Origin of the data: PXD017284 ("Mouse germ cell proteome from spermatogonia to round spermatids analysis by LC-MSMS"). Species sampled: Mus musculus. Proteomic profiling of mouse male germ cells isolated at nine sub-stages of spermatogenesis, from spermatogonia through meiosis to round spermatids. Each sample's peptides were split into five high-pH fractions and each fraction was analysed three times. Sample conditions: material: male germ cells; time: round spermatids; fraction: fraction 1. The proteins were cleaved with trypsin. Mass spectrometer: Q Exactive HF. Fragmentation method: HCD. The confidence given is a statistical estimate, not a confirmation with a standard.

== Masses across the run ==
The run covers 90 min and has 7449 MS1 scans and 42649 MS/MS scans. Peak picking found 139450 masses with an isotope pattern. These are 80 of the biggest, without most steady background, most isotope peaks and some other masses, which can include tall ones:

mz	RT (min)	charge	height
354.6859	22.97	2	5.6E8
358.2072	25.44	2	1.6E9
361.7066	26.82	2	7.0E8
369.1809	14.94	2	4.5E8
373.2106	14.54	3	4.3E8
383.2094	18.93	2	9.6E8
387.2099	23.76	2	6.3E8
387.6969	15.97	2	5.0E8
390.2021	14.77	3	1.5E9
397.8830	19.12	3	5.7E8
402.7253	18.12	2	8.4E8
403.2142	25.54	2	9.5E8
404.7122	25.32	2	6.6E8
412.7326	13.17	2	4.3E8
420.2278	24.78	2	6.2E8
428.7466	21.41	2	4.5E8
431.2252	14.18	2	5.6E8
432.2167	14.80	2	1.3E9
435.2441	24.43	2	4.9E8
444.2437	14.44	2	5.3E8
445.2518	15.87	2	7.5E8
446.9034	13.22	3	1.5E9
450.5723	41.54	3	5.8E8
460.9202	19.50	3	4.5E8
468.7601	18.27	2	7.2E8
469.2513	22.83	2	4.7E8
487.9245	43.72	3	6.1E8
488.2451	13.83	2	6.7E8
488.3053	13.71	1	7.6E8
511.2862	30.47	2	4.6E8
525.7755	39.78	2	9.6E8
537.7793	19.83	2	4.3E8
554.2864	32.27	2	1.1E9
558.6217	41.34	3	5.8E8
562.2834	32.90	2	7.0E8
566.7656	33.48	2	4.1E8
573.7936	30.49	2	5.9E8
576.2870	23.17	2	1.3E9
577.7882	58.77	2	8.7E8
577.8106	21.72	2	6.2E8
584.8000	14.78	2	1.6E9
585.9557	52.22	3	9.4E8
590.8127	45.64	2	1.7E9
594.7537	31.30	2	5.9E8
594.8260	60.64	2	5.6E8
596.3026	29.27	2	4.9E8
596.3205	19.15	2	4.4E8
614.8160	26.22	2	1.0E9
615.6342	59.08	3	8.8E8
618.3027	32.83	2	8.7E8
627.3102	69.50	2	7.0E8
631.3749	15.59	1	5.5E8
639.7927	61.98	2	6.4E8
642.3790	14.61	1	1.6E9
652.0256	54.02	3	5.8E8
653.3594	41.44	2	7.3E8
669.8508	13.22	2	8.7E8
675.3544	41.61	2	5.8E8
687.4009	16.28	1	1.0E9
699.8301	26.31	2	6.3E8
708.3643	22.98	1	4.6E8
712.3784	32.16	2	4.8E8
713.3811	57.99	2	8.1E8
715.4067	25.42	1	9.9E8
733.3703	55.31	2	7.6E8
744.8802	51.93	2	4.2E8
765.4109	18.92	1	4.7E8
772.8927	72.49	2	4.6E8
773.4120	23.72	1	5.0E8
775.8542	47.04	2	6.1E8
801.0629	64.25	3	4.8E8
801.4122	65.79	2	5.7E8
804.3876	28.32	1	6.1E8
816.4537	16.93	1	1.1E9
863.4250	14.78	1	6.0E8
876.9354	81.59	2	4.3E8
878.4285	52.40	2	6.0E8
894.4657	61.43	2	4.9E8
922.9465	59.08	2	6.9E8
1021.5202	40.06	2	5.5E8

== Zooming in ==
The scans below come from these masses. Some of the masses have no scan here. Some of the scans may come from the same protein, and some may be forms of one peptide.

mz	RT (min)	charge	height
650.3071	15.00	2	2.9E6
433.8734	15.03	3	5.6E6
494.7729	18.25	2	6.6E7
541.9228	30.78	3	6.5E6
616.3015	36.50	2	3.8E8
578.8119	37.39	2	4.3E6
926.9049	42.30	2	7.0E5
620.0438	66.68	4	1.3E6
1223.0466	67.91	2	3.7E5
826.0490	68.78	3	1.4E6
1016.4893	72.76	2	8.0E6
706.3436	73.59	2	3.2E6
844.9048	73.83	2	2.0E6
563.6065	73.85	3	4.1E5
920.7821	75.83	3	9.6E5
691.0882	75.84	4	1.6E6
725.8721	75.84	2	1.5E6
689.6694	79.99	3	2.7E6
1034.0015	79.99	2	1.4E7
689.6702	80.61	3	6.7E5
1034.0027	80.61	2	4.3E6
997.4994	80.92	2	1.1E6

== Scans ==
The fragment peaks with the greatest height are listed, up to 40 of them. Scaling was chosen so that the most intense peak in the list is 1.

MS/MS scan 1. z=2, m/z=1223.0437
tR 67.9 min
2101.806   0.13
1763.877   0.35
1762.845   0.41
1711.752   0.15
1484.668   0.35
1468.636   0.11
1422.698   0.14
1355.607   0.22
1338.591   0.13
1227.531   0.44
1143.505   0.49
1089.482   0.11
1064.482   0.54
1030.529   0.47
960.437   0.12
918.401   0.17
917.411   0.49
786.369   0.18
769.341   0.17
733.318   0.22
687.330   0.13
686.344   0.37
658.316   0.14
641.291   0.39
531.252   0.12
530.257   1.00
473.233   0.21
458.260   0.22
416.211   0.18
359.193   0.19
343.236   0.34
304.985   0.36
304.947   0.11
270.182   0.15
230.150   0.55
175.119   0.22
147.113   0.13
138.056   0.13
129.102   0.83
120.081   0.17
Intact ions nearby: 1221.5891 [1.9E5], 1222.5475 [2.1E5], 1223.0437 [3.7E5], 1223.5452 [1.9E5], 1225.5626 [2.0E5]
Suggested sequence: TKIDC(+57.02)DNLEQYFMQQGGGPDK at M+1
P(correct): 0.99
Annotated peaks:
2101.806   0.13 "?"
1763.877   0.35 "?"
1762.845   0.41 "?"
1711.752   0.15 "y15"
1484.668   0.35 "y13"
1468.636   0.11 "?"
1422.698   0.14 "?"
1355.607   0.22 "y12"
1338.591   0.13 "y12-NH3"
1227.531   0.44 "y11"
1143.505   0.49 "?"
1089.482   0.11 "b9"
1064.482   0.54 "y10"
1030.529   0.47 "?"
960.437   0.12 "b8"
918.401   0.17 "?"
917.411   0.49 "y9"
786.369   0.18 "y8"
769.341   0.17 "y8-NH3"
733.318   0.22 "b6"
687.330   0.13 "?"
686.344   0.37 "?"
658.316   0.14 "y7"
641.291   0.39 "y7-NH3"
531.252   0.12 "?"
530.257   1.00 "y6"
473.233   0.21 "y5"
458.260   0.22 "b4"
416.211   0.18 "y4"
359.193   0.19 "y3"
343.236   0.34 "b3"
304.985   0.36 "?"
304.947   0.11 "?"
270.182   0.15 "?"
230.150   0.55 "b2"
175.119   0.22 "?"
147.113   0.13 "y1"
138.056   0.13 "?"
129.102   0.83 "y1-H2O"
120.081   0.17 "Imm-F"

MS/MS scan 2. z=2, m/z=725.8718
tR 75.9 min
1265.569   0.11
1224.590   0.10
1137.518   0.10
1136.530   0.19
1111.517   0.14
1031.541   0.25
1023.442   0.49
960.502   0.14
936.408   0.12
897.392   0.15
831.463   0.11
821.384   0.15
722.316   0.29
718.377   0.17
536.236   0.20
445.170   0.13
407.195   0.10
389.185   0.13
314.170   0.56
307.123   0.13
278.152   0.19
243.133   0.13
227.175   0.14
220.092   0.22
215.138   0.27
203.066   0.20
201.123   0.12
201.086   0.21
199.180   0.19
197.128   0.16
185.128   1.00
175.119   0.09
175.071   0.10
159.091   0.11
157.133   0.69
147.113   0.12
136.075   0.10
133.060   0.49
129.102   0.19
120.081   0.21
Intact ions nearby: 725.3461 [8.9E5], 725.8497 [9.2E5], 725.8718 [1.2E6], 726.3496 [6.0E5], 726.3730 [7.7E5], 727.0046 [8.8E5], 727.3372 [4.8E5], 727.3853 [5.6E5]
Suggested sequence: KFEAEILEAISSN
P(correct): 0.99
Annotated peaks:
1265.569   0.11 "?"
1224.590   0.10 "?"
1137.518   0.10 "?"
1136.530   0.19 "?"
1111.517   0.14 "?"
1031.541   0.25 "b9"
1023.442   0.49 "?"
960.502   0.14 "b8"
936.408   0.12 "?"
897.392   0.15 "?"
831.463   0.11 "b7"
821.384   0.15 "?"
722.316   0.29 "?"
718.377   0.17 "b6"
536.236   0.20 "?"
445.170   0.13 "?"
407.195   0.10 "?"
389.185   0.13 "?"
314.170   0.56 "int(AEI)"
307.123   0.13 "y3"
278.152   0.19 "?"
243.133   0.13 "?"
227.175   0.14 "?"
220.092   0.22 "y2"
215.138   0.27 "?"
203.066   0.20 "y2-NH3"
201.123   0.12 "?"
201.086   0.21 "?"
199.180   0.19 "?"
197.128   0.16 "?"
185.128   1.00 "?"
175.119   0.09 "?"
175.071   0.10 "?"
159.091   0.11 "?"
157.133   0.69 "?"
147.113   0.12 "?"
136.075   0.10 "?"
133.060   0.49 "y1"
129.102   0.19 "?"
120.081   0.21 "Imm-F"

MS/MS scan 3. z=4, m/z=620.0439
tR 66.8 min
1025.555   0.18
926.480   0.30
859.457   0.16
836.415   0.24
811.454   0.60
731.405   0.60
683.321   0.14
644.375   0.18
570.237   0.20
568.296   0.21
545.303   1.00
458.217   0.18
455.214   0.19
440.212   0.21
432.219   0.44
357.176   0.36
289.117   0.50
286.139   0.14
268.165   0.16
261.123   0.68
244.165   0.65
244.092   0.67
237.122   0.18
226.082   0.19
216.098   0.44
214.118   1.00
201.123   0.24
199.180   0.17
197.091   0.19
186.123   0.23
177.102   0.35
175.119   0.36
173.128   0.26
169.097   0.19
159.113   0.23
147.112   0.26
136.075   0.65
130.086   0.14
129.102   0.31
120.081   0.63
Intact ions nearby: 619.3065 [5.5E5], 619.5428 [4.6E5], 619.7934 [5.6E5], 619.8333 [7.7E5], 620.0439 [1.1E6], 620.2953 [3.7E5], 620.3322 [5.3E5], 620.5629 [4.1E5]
Suggested sequence: NELTYQMEQDHNLQSVLQER at M+2
P(correct): 0.90
Annotated peaks:
1025.555   0.18 "?"
926.480   0.30 "?"
859.457   0.16 "y7"
836.415   0.24 "?"
811.454   0.60 "?"
731.405   0.60 "y6"
683.321   0.14 "?"
644.375   0.18 "y5"
570.237   0.20 "?"
568.296   0.21 "?"
545.303   1.00 "y4"
458.217   0.18 "?"
455.214   0.19 "?"
440.212   0.21 "b4-H2O"
432.219   0.44 "y3"
357.176   0.36 "b3"
289.117   0.50 "?"
286.139   0.14 "?"
268.165   0.16 "?"
261.123   0.68 "?"
244.165   0.65 "?"
244.092   0.67 "b2"
237.122   0.18 "?"
226.082   0.19 "b2-H2O"
216.098   0.44 "a2"
214.118   1.00 "?"
201.123   0.24 "?"
199.180   0.17 "?"
197.091   0.19 "?"
186.123   0.23 "?"
177.102   0.35 "?"
175.119   0.36 "y1"
173.128   0.26 "?"
169.097   0.19 "?"
159.113   0.23 "?"
147.112   0.26 "?"
136.075   0.65 "Imm-Y"
130.086   0.14 "?"
129.102   0.31 "?"
120.081   0.63 "?"

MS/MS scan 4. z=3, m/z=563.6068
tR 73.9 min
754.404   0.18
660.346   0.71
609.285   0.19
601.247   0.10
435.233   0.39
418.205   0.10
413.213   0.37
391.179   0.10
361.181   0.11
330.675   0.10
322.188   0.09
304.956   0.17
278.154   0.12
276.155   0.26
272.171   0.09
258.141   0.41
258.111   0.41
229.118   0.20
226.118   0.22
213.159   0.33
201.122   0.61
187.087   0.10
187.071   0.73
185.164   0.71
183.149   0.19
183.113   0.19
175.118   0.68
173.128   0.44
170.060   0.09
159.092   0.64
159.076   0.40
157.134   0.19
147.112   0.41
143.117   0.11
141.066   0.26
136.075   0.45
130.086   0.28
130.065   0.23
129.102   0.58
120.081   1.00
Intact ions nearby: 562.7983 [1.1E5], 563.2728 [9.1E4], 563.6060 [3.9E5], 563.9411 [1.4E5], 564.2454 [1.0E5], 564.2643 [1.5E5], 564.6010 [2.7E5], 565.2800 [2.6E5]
Suggested sequence: DLDQELDSLPQPYR
P(correct): 0.90
Annotated peaks:
754.404   0.18 "?"
660.346   0.71 "y5"
609.285   0.19 "?"
601.247   0.10 "b5"
435.233   0.39 "y3"
418.205   0.10 "y3-NH3"
413.213   0.37 "?"
391.179   0.10 "?"
361.181   0.11 "?"
330.675   0.10 "y5++"
322.188   0.09 "?"
304.956   0.17 "?"
278.154   0.12 "?"
276.155   0.26 "?"
272.171   0.09 "?"
258.141   0.41 "?"
258.111   0.41 "?"
229.118   0.20 "b2"
226.118   0.22 "?"
213.159   0.33 "?"
201.122   0.61 "a2"
187.087   0.10 "?"
187.071   0.73 "?"
185.164   0.71 "?"
183.149   0.19 "?"
183.113   0.19 "?"
175.118   0.68 "y1"
173.128   0.44 "?"
170.060   0.09 "?"
159.092   0.64 "?"
159.076   0.40 "?"
157.134   0.19 "?"
147.112   0.41 "?"
143.117   0.11 "?"
141.066   0.26 "?"
136.075   0.45 "Imm-Y"
130.086   0.28 "?"
130.065   0.23 "?"
129.102   0.58 "?"
120.081   1.00 "?"

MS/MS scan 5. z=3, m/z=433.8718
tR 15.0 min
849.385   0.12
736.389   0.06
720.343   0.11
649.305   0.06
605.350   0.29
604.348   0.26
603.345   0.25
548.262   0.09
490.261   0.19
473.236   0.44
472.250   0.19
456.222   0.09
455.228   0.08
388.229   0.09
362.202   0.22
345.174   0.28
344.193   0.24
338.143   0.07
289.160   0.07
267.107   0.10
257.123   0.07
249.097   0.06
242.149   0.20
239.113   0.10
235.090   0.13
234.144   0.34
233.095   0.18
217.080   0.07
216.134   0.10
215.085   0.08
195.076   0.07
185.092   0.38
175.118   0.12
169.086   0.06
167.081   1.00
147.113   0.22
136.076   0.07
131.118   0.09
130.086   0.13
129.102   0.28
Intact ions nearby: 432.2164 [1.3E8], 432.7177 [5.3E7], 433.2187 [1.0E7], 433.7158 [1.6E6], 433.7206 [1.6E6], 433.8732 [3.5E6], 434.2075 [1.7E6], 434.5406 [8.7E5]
Suggested sequence: LAEHEATC(+57.02)VNR
P(correct): 0.90
Annotated peaks:
849.385   0.12 "y7"
736.389   0.06 "?"
720.343   0.11 "y6"
649.305   0.06 "y5"
605.350   0.29 "?"
604.348   0.26 "?"
603.345   0.25 "?"
548.262   0.09 "y4"
490.261   0.19 "?"
473.236   0.44 "?"
472.250   0.19 "?"
456.222   0.09 "?"
455.228   0.08 "?"
388.229   0.09 "y3"
362.202   0.22 "?"
345.174   0.28 "?"
344.193   0.24 "?"
338.143   0.07 "?"
289.160   0.07 "y2"
267.107   0.10 "?"
257.123   0.07 "?"
249.097   0.06 "?"
242.149   0.20 "?"
239.113   0.10 "?"
235.090   0.13 "?"
234.144   0.34 "?"
233.095   0.18 "?"
217.080   0.07 "?"
216.134   0.10 "?"
215.085   0.08 "?"
195.076   0.07 "?"
185.092   0.38 "?"
175.118   0.12 "y1"
169.086   0.06 "?"
167.081   1.00 "?"
147.113   0.22 "?"
136.076   0.07 "?"
131.118   0.09 "?"
130.086   0.13 "?"
129.102   0.28 "?"

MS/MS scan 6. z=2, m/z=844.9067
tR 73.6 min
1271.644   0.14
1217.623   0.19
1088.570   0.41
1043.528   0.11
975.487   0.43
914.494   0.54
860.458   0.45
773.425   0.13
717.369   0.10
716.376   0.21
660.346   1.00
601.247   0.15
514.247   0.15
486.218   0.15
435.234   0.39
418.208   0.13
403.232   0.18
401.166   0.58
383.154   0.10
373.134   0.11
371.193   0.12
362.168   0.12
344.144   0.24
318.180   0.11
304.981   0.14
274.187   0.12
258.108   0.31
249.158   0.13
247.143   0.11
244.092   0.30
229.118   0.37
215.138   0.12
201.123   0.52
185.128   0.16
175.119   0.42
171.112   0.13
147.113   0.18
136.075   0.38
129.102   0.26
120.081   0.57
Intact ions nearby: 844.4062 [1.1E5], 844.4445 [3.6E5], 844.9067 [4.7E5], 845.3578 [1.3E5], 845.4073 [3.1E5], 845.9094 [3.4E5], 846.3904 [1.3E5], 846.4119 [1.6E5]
Same neutral mass as scan 4, at another charge and at about the same time. Shared peaks include scan 4's b2, b5, y1, y3 and y5.
Suggested sequence: DLDQELDSLPQPYR
P(correct): 0.99
Annotated peaks:
1271.644   0.14 "?"
1217.623   0.19 "y10"
1088.570   0.41 "y9"
1043.528   0.11 "?"
975.487   0.43 "y8"
914.494   0.54 "?"
860.458   0.45 "y7"
773.425   0.13 "y6"
717.369   0.10 "?"
716.376   0.21 "?"
660.346   1.00 "y5"
601.247   0.15 "b5"
514.247   0.15 "?"
486.218   0.15 "int(LDQE)"
435.234   0.39 "y3"
418.208   0.13 "y3-NH3"
403.232   0.18 "?"
401.166   0.58 "?"
383.154   0.10 "?"
373.134   0.11 "int(DQE)"
371.193   0.12 "int(QEL)"
362.168   0.12 "?"
344.144   0.24 "b3"
318.180   0.11 "?"
304.981   0.14 "?"
274.187   0.12 "?"
258.108   0.31 "int(QE)"
249.158   0.13 "?"
247.143   0.11 "?"
244.092   0.30 "int(DQ)"
229.118   0.37 "b2"
215.138   0.12 "?"
201.123   0.52 "a2"
185.128   0.16 "?"
175.119   0.42 "y1"
171.112   0.13 "?"
147.113   0.18 "?"
136.075   0.38 "Imm-Y"
129.102   0.26 "?"
120.081   0.57 "?"

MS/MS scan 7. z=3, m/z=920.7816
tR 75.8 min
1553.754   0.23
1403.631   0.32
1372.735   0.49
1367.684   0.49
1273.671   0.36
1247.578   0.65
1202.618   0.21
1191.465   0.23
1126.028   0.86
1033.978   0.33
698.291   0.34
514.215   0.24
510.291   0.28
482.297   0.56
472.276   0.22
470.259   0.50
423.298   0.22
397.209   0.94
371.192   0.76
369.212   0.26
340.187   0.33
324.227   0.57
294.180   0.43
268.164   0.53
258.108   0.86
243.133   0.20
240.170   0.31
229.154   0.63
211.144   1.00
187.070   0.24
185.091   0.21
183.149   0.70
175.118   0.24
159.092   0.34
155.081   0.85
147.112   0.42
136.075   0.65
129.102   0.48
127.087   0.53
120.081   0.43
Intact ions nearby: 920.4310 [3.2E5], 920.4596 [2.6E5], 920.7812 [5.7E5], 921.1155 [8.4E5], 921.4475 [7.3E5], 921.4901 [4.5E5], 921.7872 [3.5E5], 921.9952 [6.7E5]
Suggested sequence: GPLEIPSPTEADWPKDDEKDFVFK
P(correct): 0.90
Annotated peaks:
1553.754   0.23 "y12"
1403.631   0.32 "?"
1372.735   0.49 "?"
1367.684   0.49 "y11"
1273.671   0.36 "?"
1247.578   0.65 "?"
1202.618   0.21 "?"
1191.465   0.23 "?"
1126.028   0.86 "y19++"
1033.978   0.33 "y17++"
698.291   0.34 "?"
514.215   0.24 "int(PTEAD)"
510.291   0.28 "b5"
482.297   0.56 "a5"
472.276   0.22 "?"
470.259   0.50 "?"
423.298   0.22 "?"
397.209   0.94 "b4"
371.192   0.76 "?"
369.212   0.26 "a4"
340.187   0.33 "int(PLE)"
324.227   0.57 "?"
294.180   0.43 "y2"
268.164   0.53 "b3"
258.108   0.86 "?"
243.133   0.20 "?"
240.170   0.31 "a3"
229.154   0.63 "?"
211.144   1.00 "?"
187.070   0.24 "?"
185.091   0.21 "?"
183.149   0.70 "?"
175.118   0.24 "?"
159.092   0.34 "Imm-W"
155.081   0.85 "b2"
147.112   0.42 "y1"
136.075   0.65 "?"
129.102   0.48 "y1-H2O"
127.087   0.53 "a2"
120.081   0.43 "Imm-F"
Likely co-fragmented peptide: DAALVVAEAVADKAELEK, charge 2, m/z 921.49; its peaks: b2 (187.070), b3 (258.108), b4 (371.192), b5 (470.259), y11 (1202.618), y13 (1372.735)

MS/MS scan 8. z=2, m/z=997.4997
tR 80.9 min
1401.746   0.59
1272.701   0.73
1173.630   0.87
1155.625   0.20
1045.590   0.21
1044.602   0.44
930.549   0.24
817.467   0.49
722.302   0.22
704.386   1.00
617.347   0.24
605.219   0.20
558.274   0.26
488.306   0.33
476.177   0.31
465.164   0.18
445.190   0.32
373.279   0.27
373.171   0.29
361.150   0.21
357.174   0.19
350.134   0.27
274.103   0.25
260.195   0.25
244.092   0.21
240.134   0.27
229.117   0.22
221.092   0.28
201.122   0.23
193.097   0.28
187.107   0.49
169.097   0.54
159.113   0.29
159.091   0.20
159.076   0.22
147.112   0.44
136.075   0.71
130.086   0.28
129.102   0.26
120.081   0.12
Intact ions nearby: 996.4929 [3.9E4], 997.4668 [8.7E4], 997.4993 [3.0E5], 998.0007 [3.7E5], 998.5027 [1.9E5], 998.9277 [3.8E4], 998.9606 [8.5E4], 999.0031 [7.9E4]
Suggested sequence: VSADGYEVENLISEDLIK
P(correct): 0.99
Annotated peaks:
1401.746   0.59 "y12"
1272.701   0.73 "y11"
1173.630   0.87 "y10"
1155.625   0.20 "y10-H2O"
1045.590   0.21 "?"
1044.602   0.44 "y9"
930.549   0.24 "y8"
817.467   0.49 "y7"
722.302   0.22 "b7"
704.386   1.00 "y6"
617.347   0.24 "y5"
605.219   0.20 "?"
558.274   0.26 "?"
488.306   0.33 "y4"
476.177   0.31 "?"
465.164   0.18 "int(DGYE)"
445.190   0.32 "int(ISED)"
373.279   0.27 "y3"
373.171   0.29 "b4"
361.150   0.21 "?"
357.174   0.19 "int(ENL)"
350.134   0.27 "int(GYE)"
274.103   0.25 "int(SAD)"
260.195   0.25 "y2"
244.092   0.21 "int(EN)"
240.134   0.27 "b3-H2O"
229.117   0.22 "int(EV)"
221.092   0.28 "int(GY)"
201.122   0.23 "int(IS)"
193.097   0.28 "int(GY-CO)"
187.107   0.49 "b2"
169.097   0.54 "b2-H2O"
159.113   0.29 "a2"
159.091   0.20 "?"
159.076   0.22 "int(SA)"
147.112   0.44 "y1"
136.075   0.71 "Imm-Y"
130.086   0.28 "y1-NH3"
129.102   0.26 "y1-H2O"
120.081   0.12 "?"

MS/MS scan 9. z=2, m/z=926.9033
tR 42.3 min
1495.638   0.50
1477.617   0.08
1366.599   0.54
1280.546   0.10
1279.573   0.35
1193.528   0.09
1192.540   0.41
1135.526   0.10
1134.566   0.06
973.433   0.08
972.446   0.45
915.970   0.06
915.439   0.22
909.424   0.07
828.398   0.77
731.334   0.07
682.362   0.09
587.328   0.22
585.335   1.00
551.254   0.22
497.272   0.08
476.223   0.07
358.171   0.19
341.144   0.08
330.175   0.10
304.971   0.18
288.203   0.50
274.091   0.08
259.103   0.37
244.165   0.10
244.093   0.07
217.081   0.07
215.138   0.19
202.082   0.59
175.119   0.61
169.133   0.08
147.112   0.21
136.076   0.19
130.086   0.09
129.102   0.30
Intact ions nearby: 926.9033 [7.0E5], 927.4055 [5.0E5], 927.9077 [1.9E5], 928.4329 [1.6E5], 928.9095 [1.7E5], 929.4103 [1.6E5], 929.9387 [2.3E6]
Suggested sequence: NSGVESSGYGSPGPTWDR
P(correct): 0.99
Annotated peaks:
1495.638   0.50 "y14"
1477.617   0.08 "y14-H2O"
1366.599   0.54 "y13"
1280.546   0.10 "?"
1279.573   0.35 "y12"
1193.528   0.09 "?"
1192.540   0.41 "y11"
1135.526   0.10 "y10"
1134.566   0.06 "?"
973.433   0.08 "?"
972.446   0.45 "y9"
915.970   0.06 "?"
915.439   0.22 "y8"
909.424   0.07 "?"
828.398   0.77 "y7"
731.334   0.07 "y6"
682.362   0.09 "?"
587.328   0.22 "?"
585.335   1.00 "?"
551.254   0.22 "?"
497.272   0.08 "?"
476.223   0.07 "y3"
358.171   0.19 "b4"
341.144   0.08 "b4-NH3"
330.175   0.10 "a4"
304.971   0.18 "?"
288.203   0.50 "?"
274.091   0.08 "?"
259.103   0.37 "b3"
244.165   0.10 "?"
244.093   0.07 "?"
217.081   0.07 "int(ES)"
215.138   0.19 "?"
202.082   0.59 "b2"
175.119   0.61 "y1"
169.133   0.08 "?"
147.112   0.21 "?"
136.076   0.19 "Imm-Y"
130.086   0.09 "?"
129.102   0.30 "?"

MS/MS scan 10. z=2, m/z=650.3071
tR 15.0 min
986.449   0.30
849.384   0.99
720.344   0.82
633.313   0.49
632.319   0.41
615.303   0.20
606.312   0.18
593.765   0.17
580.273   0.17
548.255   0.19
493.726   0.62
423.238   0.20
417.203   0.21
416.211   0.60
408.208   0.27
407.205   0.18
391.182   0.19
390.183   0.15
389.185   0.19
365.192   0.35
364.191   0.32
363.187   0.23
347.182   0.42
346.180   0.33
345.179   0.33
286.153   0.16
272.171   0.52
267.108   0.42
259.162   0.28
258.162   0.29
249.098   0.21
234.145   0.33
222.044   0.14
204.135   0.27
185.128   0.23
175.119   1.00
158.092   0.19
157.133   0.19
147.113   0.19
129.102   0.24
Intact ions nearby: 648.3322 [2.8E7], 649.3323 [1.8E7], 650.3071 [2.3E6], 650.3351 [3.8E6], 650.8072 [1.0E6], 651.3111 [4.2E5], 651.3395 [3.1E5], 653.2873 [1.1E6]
The same neutral mass as scan 5, at another charge and at about the same time. Recurring here: scan 5's y1, y4, y6 and y7.
Suggested sequence: LAEHEATC(+57.02)VNR
P(correct): 0.99
Annotated peaks:
986.449   0.30 "y8"
849.384   0.99 "y7"
720.344   0.82 "y6"
633.313   0.49 "?"
632.319   0.41 "?"
615.303   0.20 "?"
606.312   0.18 "?"
593.765   0.17 "y10++"
580.273   0.17 "b5"
548.255   0.19 "y4"
493.726   0.62 "y8++"
423.238   0.20 "?"
417.203   0.21 "?"
416.211   0.60 "?"
408.208   0.27 "?"
407.205   0.18 "?"
391.182   0.19 "?"
390.183   0.15 "?"
389.185   0.19 "?"
365.192   0.35 "?"
364.191   0.32 "?"
363.187   0.23 "?"
347.182   0.42 "?"
346.180   0.33 "?"
345.179   0.33 "?"
286.153   0.16 "?"
272.171   0.52 "?"
267.108   0.42 "?"
259.162   0.28 "?"
258.162   0.29 "?"
249.098   0.21 "?"
234.145   0.33 "?"
222.044   0.14 "?"
204.135   0.27 "?"
185.128   0.23 "b2"
175.119   1.00 "y1"
158.092   0.19 "y1-NH3"
157.133   0.19 "a2"
147.113   0.19 "?"
129.102   0.24 "?"

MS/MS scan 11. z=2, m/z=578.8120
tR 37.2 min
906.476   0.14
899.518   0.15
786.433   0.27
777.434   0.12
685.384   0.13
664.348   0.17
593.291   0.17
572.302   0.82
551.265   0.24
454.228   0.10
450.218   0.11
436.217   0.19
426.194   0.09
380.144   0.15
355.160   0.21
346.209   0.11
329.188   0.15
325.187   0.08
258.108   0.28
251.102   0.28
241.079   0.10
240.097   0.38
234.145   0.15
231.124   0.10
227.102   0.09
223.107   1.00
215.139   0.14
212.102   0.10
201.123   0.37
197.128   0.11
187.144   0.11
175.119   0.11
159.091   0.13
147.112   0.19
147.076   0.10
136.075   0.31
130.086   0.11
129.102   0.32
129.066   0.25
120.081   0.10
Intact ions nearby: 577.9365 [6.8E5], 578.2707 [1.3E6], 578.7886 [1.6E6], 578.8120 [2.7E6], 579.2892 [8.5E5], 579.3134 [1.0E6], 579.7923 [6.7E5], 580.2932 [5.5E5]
Suggested sequence: EQITLPEQAK
P(correct): 0.99
Annotated peaks:
906.476   0.14 "?"
899.518   0.15 "y8"
786.433   0.27 "y7"
777.434   0.12 "?"
685.384   0.13 "y6"
664.348   0.17 "?"
593.291   0.17 "?"
572.302   0.82 "y5"
551.265   0.24 "?"
454.228   0.10 "b4-H2O"
450.218   0.11 "?"
436.217   0.19 "?"
426.194   0.09 "int(PEQA)"
380.144   0.15 "?"
355.160   0.21 "int(PEQ)"
346.209   0.11 "y3"
329.188   0.15 "?"
325.187   0.08 "?"
258.108   0.28 "b2"
251.102   0.28 "?"
241.079   0.10 "b2-NH3"
240.097   0.38 "b2-H2O"
234.145   0.15 "?"
231.124   0.10 "?"
227.102   0.09 "?"
223.107   1.00 "?"
215.139   0.14 "?"
212.102   0.10 "?"
201.123   0.37 "y2-NH3"
197.128   0.11 "?"
187.144   0.11 "?"
175.119   0.11 "?"
159.091   0.13 "?"
147.112   0.19 "y1"
147.076   0.10 "?"
136.075   0.31 "?"
130.086   0.11 "y1-NH3"
129.102   0.32 "y1-H2O"
129.066   0.25 "?"
120.081   0.10 "?"

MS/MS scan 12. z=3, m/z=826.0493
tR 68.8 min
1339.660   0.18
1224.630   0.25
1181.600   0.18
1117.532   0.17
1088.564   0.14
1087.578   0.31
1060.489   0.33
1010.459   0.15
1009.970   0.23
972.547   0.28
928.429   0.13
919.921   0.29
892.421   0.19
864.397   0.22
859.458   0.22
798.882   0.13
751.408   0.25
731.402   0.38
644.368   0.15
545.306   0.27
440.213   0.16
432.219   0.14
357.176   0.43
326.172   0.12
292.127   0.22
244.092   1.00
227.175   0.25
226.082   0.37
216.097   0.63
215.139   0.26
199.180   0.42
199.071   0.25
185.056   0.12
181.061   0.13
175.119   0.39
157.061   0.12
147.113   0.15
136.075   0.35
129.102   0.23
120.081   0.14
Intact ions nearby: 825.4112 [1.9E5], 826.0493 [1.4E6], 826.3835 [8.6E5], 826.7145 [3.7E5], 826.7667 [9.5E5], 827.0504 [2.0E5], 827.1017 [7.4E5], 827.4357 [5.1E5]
Suggested sequence: NELTYQMEQDHN(+0.98)LQSVLQER
P(correct): 0.99
Annotated peaks:
1339.660   0.18 "y11"
1224.630   0.25 "y10"
1181.600   0.18 "?"
1117.532   0.17 "?"
1088.564   0.14 "?"
1087.578   0.31 "y9"
1060.489   0.33 "y17++"
1010.459   0.15 "?"
1009.970   0.23 "y16++"
972.547   0.28 "y8"
928.429   0.13 "y15++"
919.921   0.29 "y15-NH3++"
892.421   0.19 "?"
864.397   0.22 "y14++"
859.458   0.22 "y7"
798.882   0.13 "y13++"
751.408   0.25 "?"
731.402   0.38 "y6"
644.368   0.15 "y5"
545.306   0.27 "y4"
440.213   0.16 "b4-H2O"
432.219   0.14 "y3"
357.176   0.43 "b3"
326.172   0.12 "?"
292.127   0.22 "int(YQ)"
244.092   1.00 "b2"
227.175   0.25 "?"
226.082   0.37 "b2-H2O"
216.097   0.63 "a2"
215.139   0.26 "int(LT)"
199.180   0.42 "?"
199.071   0.25 "?"
185.056   0.12 "?"
181.061   0.13 "?"
175.119   0.39 "y1"
157.061   0.12 "?"
147.113   0.15 "?"
136.075   0.35 "Imm-Y"
129.102   0.23 "?"
120.081   0.14 "?"

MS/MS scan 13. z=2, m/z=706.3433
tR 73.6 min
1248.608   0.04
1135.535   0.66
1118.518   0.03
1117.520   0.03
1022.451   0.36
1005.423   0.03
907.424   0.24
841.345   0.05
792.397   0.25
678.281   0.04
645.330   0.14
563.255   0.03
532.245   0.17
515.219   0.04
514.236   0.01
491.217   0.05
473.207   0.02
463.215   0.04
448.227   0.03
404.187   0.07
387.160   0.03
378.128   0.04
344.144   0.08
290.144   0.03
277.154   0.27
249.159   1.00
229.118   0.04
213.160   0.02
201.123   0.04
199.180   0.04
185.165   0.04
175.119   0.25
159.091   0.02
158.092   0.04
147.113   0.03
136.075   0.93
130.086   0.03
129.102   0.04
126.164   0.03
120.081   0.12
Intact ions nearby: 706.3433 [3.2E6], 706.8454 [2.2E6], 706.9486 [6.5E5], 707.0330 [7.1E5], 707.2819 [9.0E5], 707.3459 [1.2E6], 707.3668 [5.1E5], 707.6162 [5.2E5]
Suggested sequence: YILDDFIQNDR
P(correct): 0.99
Annotated peaks:
1248.608   0.04 "y10"
1135.535   0.66 "y9"
1118.518   0.03 "y9-NH3"
1117.520   0.03 "y9-H2O"
1022.451   0.36 "y8"
1005.423   0.03 "y8-NH3"
907.424   0.24 "y7"
841.345   0.05 "?"
792.397   0.25 "y6"
678.281   0.04 "?"
645.330   0.14 "y5"
563.255   0.03 "?"
532.245   0.17 "y4"
515.219   0.04 "y4-NH3"
514.236   0.01 "y4-H2O"
491.217   0.05 "?"
473.207   0.02 "?"
463.215   0.04 "?"
448.227   0.03 "?"
404.187   0.07 "y3"
387.160   0.03 "y3-NH3"
378.128   0.04 "int(DDF)"
344.144   0.08 "int(LDD)"
290.144   0.03 "y2"
277.154   0.27 "b2"
249.159   1.00 "a2"
229.118   0.04 "int(LD)"
213.160   0.02 "?"
201.123   0.04 "int(LD-CO)"
199.180   0.04 "?"
185.165   0.04 "?"
175.119   0.25 "y1"
159.091   0.02 "?"
158.092   0.04 "y1-NH3"
147.113   0.03 "?"
136.075   0.93 "Imm-Y"
130.086   0.03 "?"
129.102   0.04 "?"
126.164   0.03 "?"
120.081   0.12 "Imm-F"

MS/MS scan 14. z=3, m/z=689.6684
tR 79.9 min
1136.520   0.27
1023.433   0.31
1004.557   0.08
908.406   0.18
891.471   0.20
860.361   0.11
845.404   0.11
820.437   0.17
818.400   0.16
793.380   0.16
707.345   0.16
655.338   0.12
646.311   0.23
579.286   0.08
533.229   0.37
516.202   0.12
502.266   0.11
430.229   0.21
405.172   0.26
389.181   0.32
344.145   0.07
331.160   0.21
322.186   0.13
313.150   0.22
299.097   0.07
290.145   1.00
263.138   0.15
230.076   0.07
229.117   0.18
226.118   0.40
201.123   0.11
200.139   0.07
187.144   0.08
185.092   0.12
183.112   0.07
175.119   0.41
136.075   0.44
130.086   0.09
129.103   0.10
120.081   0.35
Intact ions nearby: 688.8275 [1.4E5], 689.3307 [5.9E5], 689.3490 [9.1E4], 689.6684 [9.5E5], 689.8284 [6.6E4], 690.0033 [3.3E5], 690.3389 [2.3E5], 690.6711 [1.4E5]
Suggested sequence: TTQVPQYILDDFIQN(+0.98)DR
P(correct): 0.99
Annotated peaks:
1136.520   0.27 "y9"
1023.433   0.31 "y8"
1004.557   0.08 "?"
908.406   0.18 "y7"
891.471   0.20 "?"
860.361   0.11 "?"
845.404   0.11 "?"
820.437   0.17 "?"
818.400   0.16 "b7"
793.380   0.16 "y6"
707.345   0.16 "?"
655.338   0.12 "b6"
646.311   0.23 "y5"
579.286   0.08 "?"
533.229   0.37 "y4"
516.202   0.12 "y4-NH3"
502.266   0.11 "int(PQYI)"
430.229   0.21 "b4"
405.172   0.26 "y3"
389.181   0.32 "int(PQY)"
344.145   0.07 "int(LDD)"
331.160   0.21 "b3"
322.186   0.13 "?"
313.150   0.22 "b3-H2O"
299.097   0.07 "?"
290.145   1.00 "y2"
263.138   0.15 "?"
230.076   0.07 "?"
229.117   0.18 "int(LD)"
226.118   0.40 "int(PQ)"
201.123   0.11 "int(LD-CO)"
200.139   0.07 "?"
187.144   0.08 "?"
185.092   0.12 "b2-H2O"
183.112   0.07 "?"
175.119   0.41 "y1"
136.075   0.44 "Imm-Y"
130.086   0.09 "?"
129.103   0.10 "?"
120.081   0.35 "Imm-F"

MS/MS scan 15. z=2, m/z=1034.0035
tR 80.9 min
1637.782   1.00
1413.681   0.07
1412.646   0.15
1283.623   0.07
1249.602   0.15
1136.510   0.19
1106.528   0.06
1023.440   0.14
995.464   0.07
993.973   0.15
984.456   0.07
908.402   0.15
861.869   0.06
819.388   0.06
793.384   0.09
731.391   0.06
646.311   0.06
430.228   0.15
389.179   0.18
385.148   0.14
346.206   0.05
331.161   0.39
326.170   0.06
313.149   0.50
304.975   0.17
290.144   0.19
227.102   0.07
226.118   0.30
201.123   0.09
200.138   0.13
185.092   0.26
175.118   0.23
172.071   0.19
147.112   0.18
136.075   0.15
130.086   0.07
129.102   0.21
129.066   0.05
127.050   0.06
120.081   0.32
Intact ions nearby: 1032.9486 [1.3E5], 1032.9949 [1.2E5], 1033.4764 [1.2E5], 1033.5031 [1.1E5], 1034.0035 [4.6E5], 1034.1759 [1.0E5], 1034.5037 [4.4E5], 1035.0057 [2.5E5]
Same neutral mass as scan 14, in a different charge state. The peaks in common include scan 14's b4, y1, y2, y5, y6, y7, y8 and y9.
Suggested sequence: TTQVPQYILDDFIQN(+0.98)DR
P(correct): 0.98
Annotated peaks:
1637.782   1.00 "y13"
1413.681   0.07 "?"
1412.646   0.15 "y11"
1283.623   0.07 "?"
1249.602   0.15 "y10"
1136.510   0.19 "y9"
1106.528   0.06 "?"
1023.440   0.14 "y8"
995.464   0.07 "?"
993.973   0.15 "?"
984.456   0.07 "?"
908.402   0.15 "y7"
861.869   0.06 "?"
819.388   0.06 "y13++"
793.384   0.09 "y6"
731.391   0.06 "?"
646.311   0.06 "y5"
430.228   0.15 "b4"
389.179   0.18 "int(PQY)"
385.148   0.14 "?"
346.206   0.05 "?"
331.161   0.39 "b3"
326.170   0.06 "?"
313.149   0.50 "b3-H2O"
304.975   0.17 "?"
290.144   0.19 "y2"
227.102   0.07 "?"
226.118   0.30 "int(PQ)"
201.123   0.09 "?"
200.138   0.13 "?"
185.092   0.26 "b2-H2O"
175.118   0.23 "y1"
172.071   0.19 "?"
147.112   0.18 "?"
136.075   0.15 "Imm-Y"
130.086   0.07 "?"
129.102   0.21 "?"
129.066   0.05 "?"
127.050   0.06 "?"
120.081   0.32 "Imm-F"

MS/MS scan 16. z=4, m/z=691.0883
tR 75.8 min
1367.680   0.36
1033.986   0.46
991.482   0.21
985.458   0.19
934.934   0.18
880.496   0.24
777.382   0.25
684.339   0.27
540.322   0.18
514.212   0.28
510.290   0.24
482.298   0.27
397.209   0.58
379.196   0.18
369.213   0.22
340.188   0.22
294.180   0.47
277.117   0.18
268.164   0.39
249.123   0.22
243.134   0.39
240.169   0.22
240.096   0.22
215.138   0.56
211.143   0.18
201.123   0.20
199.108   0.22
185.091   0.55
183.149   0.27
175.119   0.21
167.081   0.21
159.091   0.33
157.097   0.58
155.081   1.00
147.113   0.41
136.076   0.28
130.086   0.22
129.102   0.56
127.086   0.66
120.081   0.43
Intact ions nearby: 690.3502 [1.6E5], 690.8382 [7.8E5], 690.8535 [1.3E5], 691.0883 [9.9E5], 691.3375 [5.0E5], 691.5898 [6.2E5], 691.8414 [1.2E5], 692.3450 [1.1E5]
Suggested sequence: GPLEIPSPTEADWPKDDEKDFVFK at M+1
P(correct): 0.99
Annotated peaks:
1367.680   0.36 "y11"
1033.986   0.46 "y17++"
991.482   0.21 "?"
985.458   0.19 "y16++"
934.934   0.18 "y15++"
880.496   0.24 "?"
777.382   0.25 "y12++"
684.339   0.27 "y11++"
540.322   0.18 "y4"
514.212   0.28 "int(PTEAD)"
510.290   0.24 "b5"
482.298   0.27 "a5"
397.209   0.58 "b4"
379.196   0.18 "b4-H2O"
369.213   0.22 "a4"
340.188   0.22 "int(PLE)"
294.180   0.47 "y2"
277.117   0.18 "?"
268.164   0.39 "b3"
249.123   0.22 "?"
243.134   0.39 "int(LE)"
240.169   0.22 "a3"
240.096   0.22 "?"
215.138   0.56 "int(LE-CO)"
211.143   0.18 "int(PL)"
201.123   0.20 "?"
199.108   0.22 "int(PT)"
185.091   0.55 "int(PS)"
183.149   0.27 "int(PL-CO)"
175.119   0.21 "?"
167.081   0.21 "int(PS-H2O)"
159.091   0.33 "Imm-W"
157.097   0.58 "int(PS-CO)"
155.081   1.00 "b2"
147.113   0.41 "y1"
136.076   0.28 "?"
130.086   0.22 "y1-NH3"
129.102   0.56 "y1-H2O"
127.086   0.66 "a2"
120.081   0.43 "Imm-F"

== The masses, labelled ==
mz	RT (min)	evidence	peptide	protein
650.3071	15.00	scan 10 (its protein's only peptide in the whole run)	LAEHEATC(+57.02)VNR	Gtsf1l (rests on one peptide)
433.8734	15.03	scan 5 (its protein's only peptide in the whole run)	LAEHEATC(+57.02)VNR	Gtsf1l (rests on one peptide)
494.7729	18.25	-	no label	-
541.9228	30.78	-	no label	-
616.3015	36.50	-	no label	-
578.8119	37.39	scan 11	EQITLPEQAK	Ubxn7
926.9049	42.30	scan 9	NSGVESSGYGSPGPTWDR	Dhx9
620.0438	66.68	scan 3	NELTYQMEQDHNLQSVLQER at M+2	Dhx9
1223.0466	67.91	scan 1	TKIDC(+57.02)DNLEQYFMQQGGGPDK at M+1	Ddx1
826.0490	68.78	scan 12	NELTYQMEQDHN(+0.98)LQSVLQER	Dhx9
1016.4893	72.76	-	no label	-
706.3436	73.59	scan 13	YILDDFIQNDR	Dhx9
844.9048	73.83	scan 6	DLDQELDSLPQPYR	Wdr93
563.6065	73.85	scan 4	DLDQELDSLPQPYR	Wdr93
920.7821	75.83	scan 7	GPLEIPSPTEADWPKDDEKDFVFK	Wdr93
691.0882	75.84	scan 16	GPLEIPSPTEADWPKDDEKDFVFK at M+1	Wdr93
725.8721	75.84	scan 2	KFEAEILEAISSN	Dhx9
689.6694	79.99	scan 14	TTQVPQYILDDFIQN(+0.98)DR	Dhx9
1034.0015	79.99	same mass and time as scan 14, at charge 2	TTQVPQYILDDFIQN(+0.98)DR	Dhx9
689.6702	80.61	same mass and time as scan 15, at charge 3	TTQVPQYILDDFIQN(+0.98)DR	Dhx9
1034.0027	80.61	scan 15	TTQVPQYILDDFIQN(+0.98)DR	Dhx9
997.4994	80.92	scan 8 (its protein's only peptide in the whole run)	VSADGYEVENLISEDLIK	Ubox5 (rests on one peptide)

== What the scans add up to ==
- Scans 2, 3, 9, 12, 13, 14 and 15: 5 peptides of ATP-dependent RNA helicase A (Dhx9, O70133). These scans cover residues 126-143, 368-387, 394-406 and 420-436 of its 1380 residues.
- Scans 4, 6, 7 and 16: 2 peptides of WD repeat-containing protein 93 (Wdr93, Q402B2). These scans cover residues 20-57 of its 695 residues.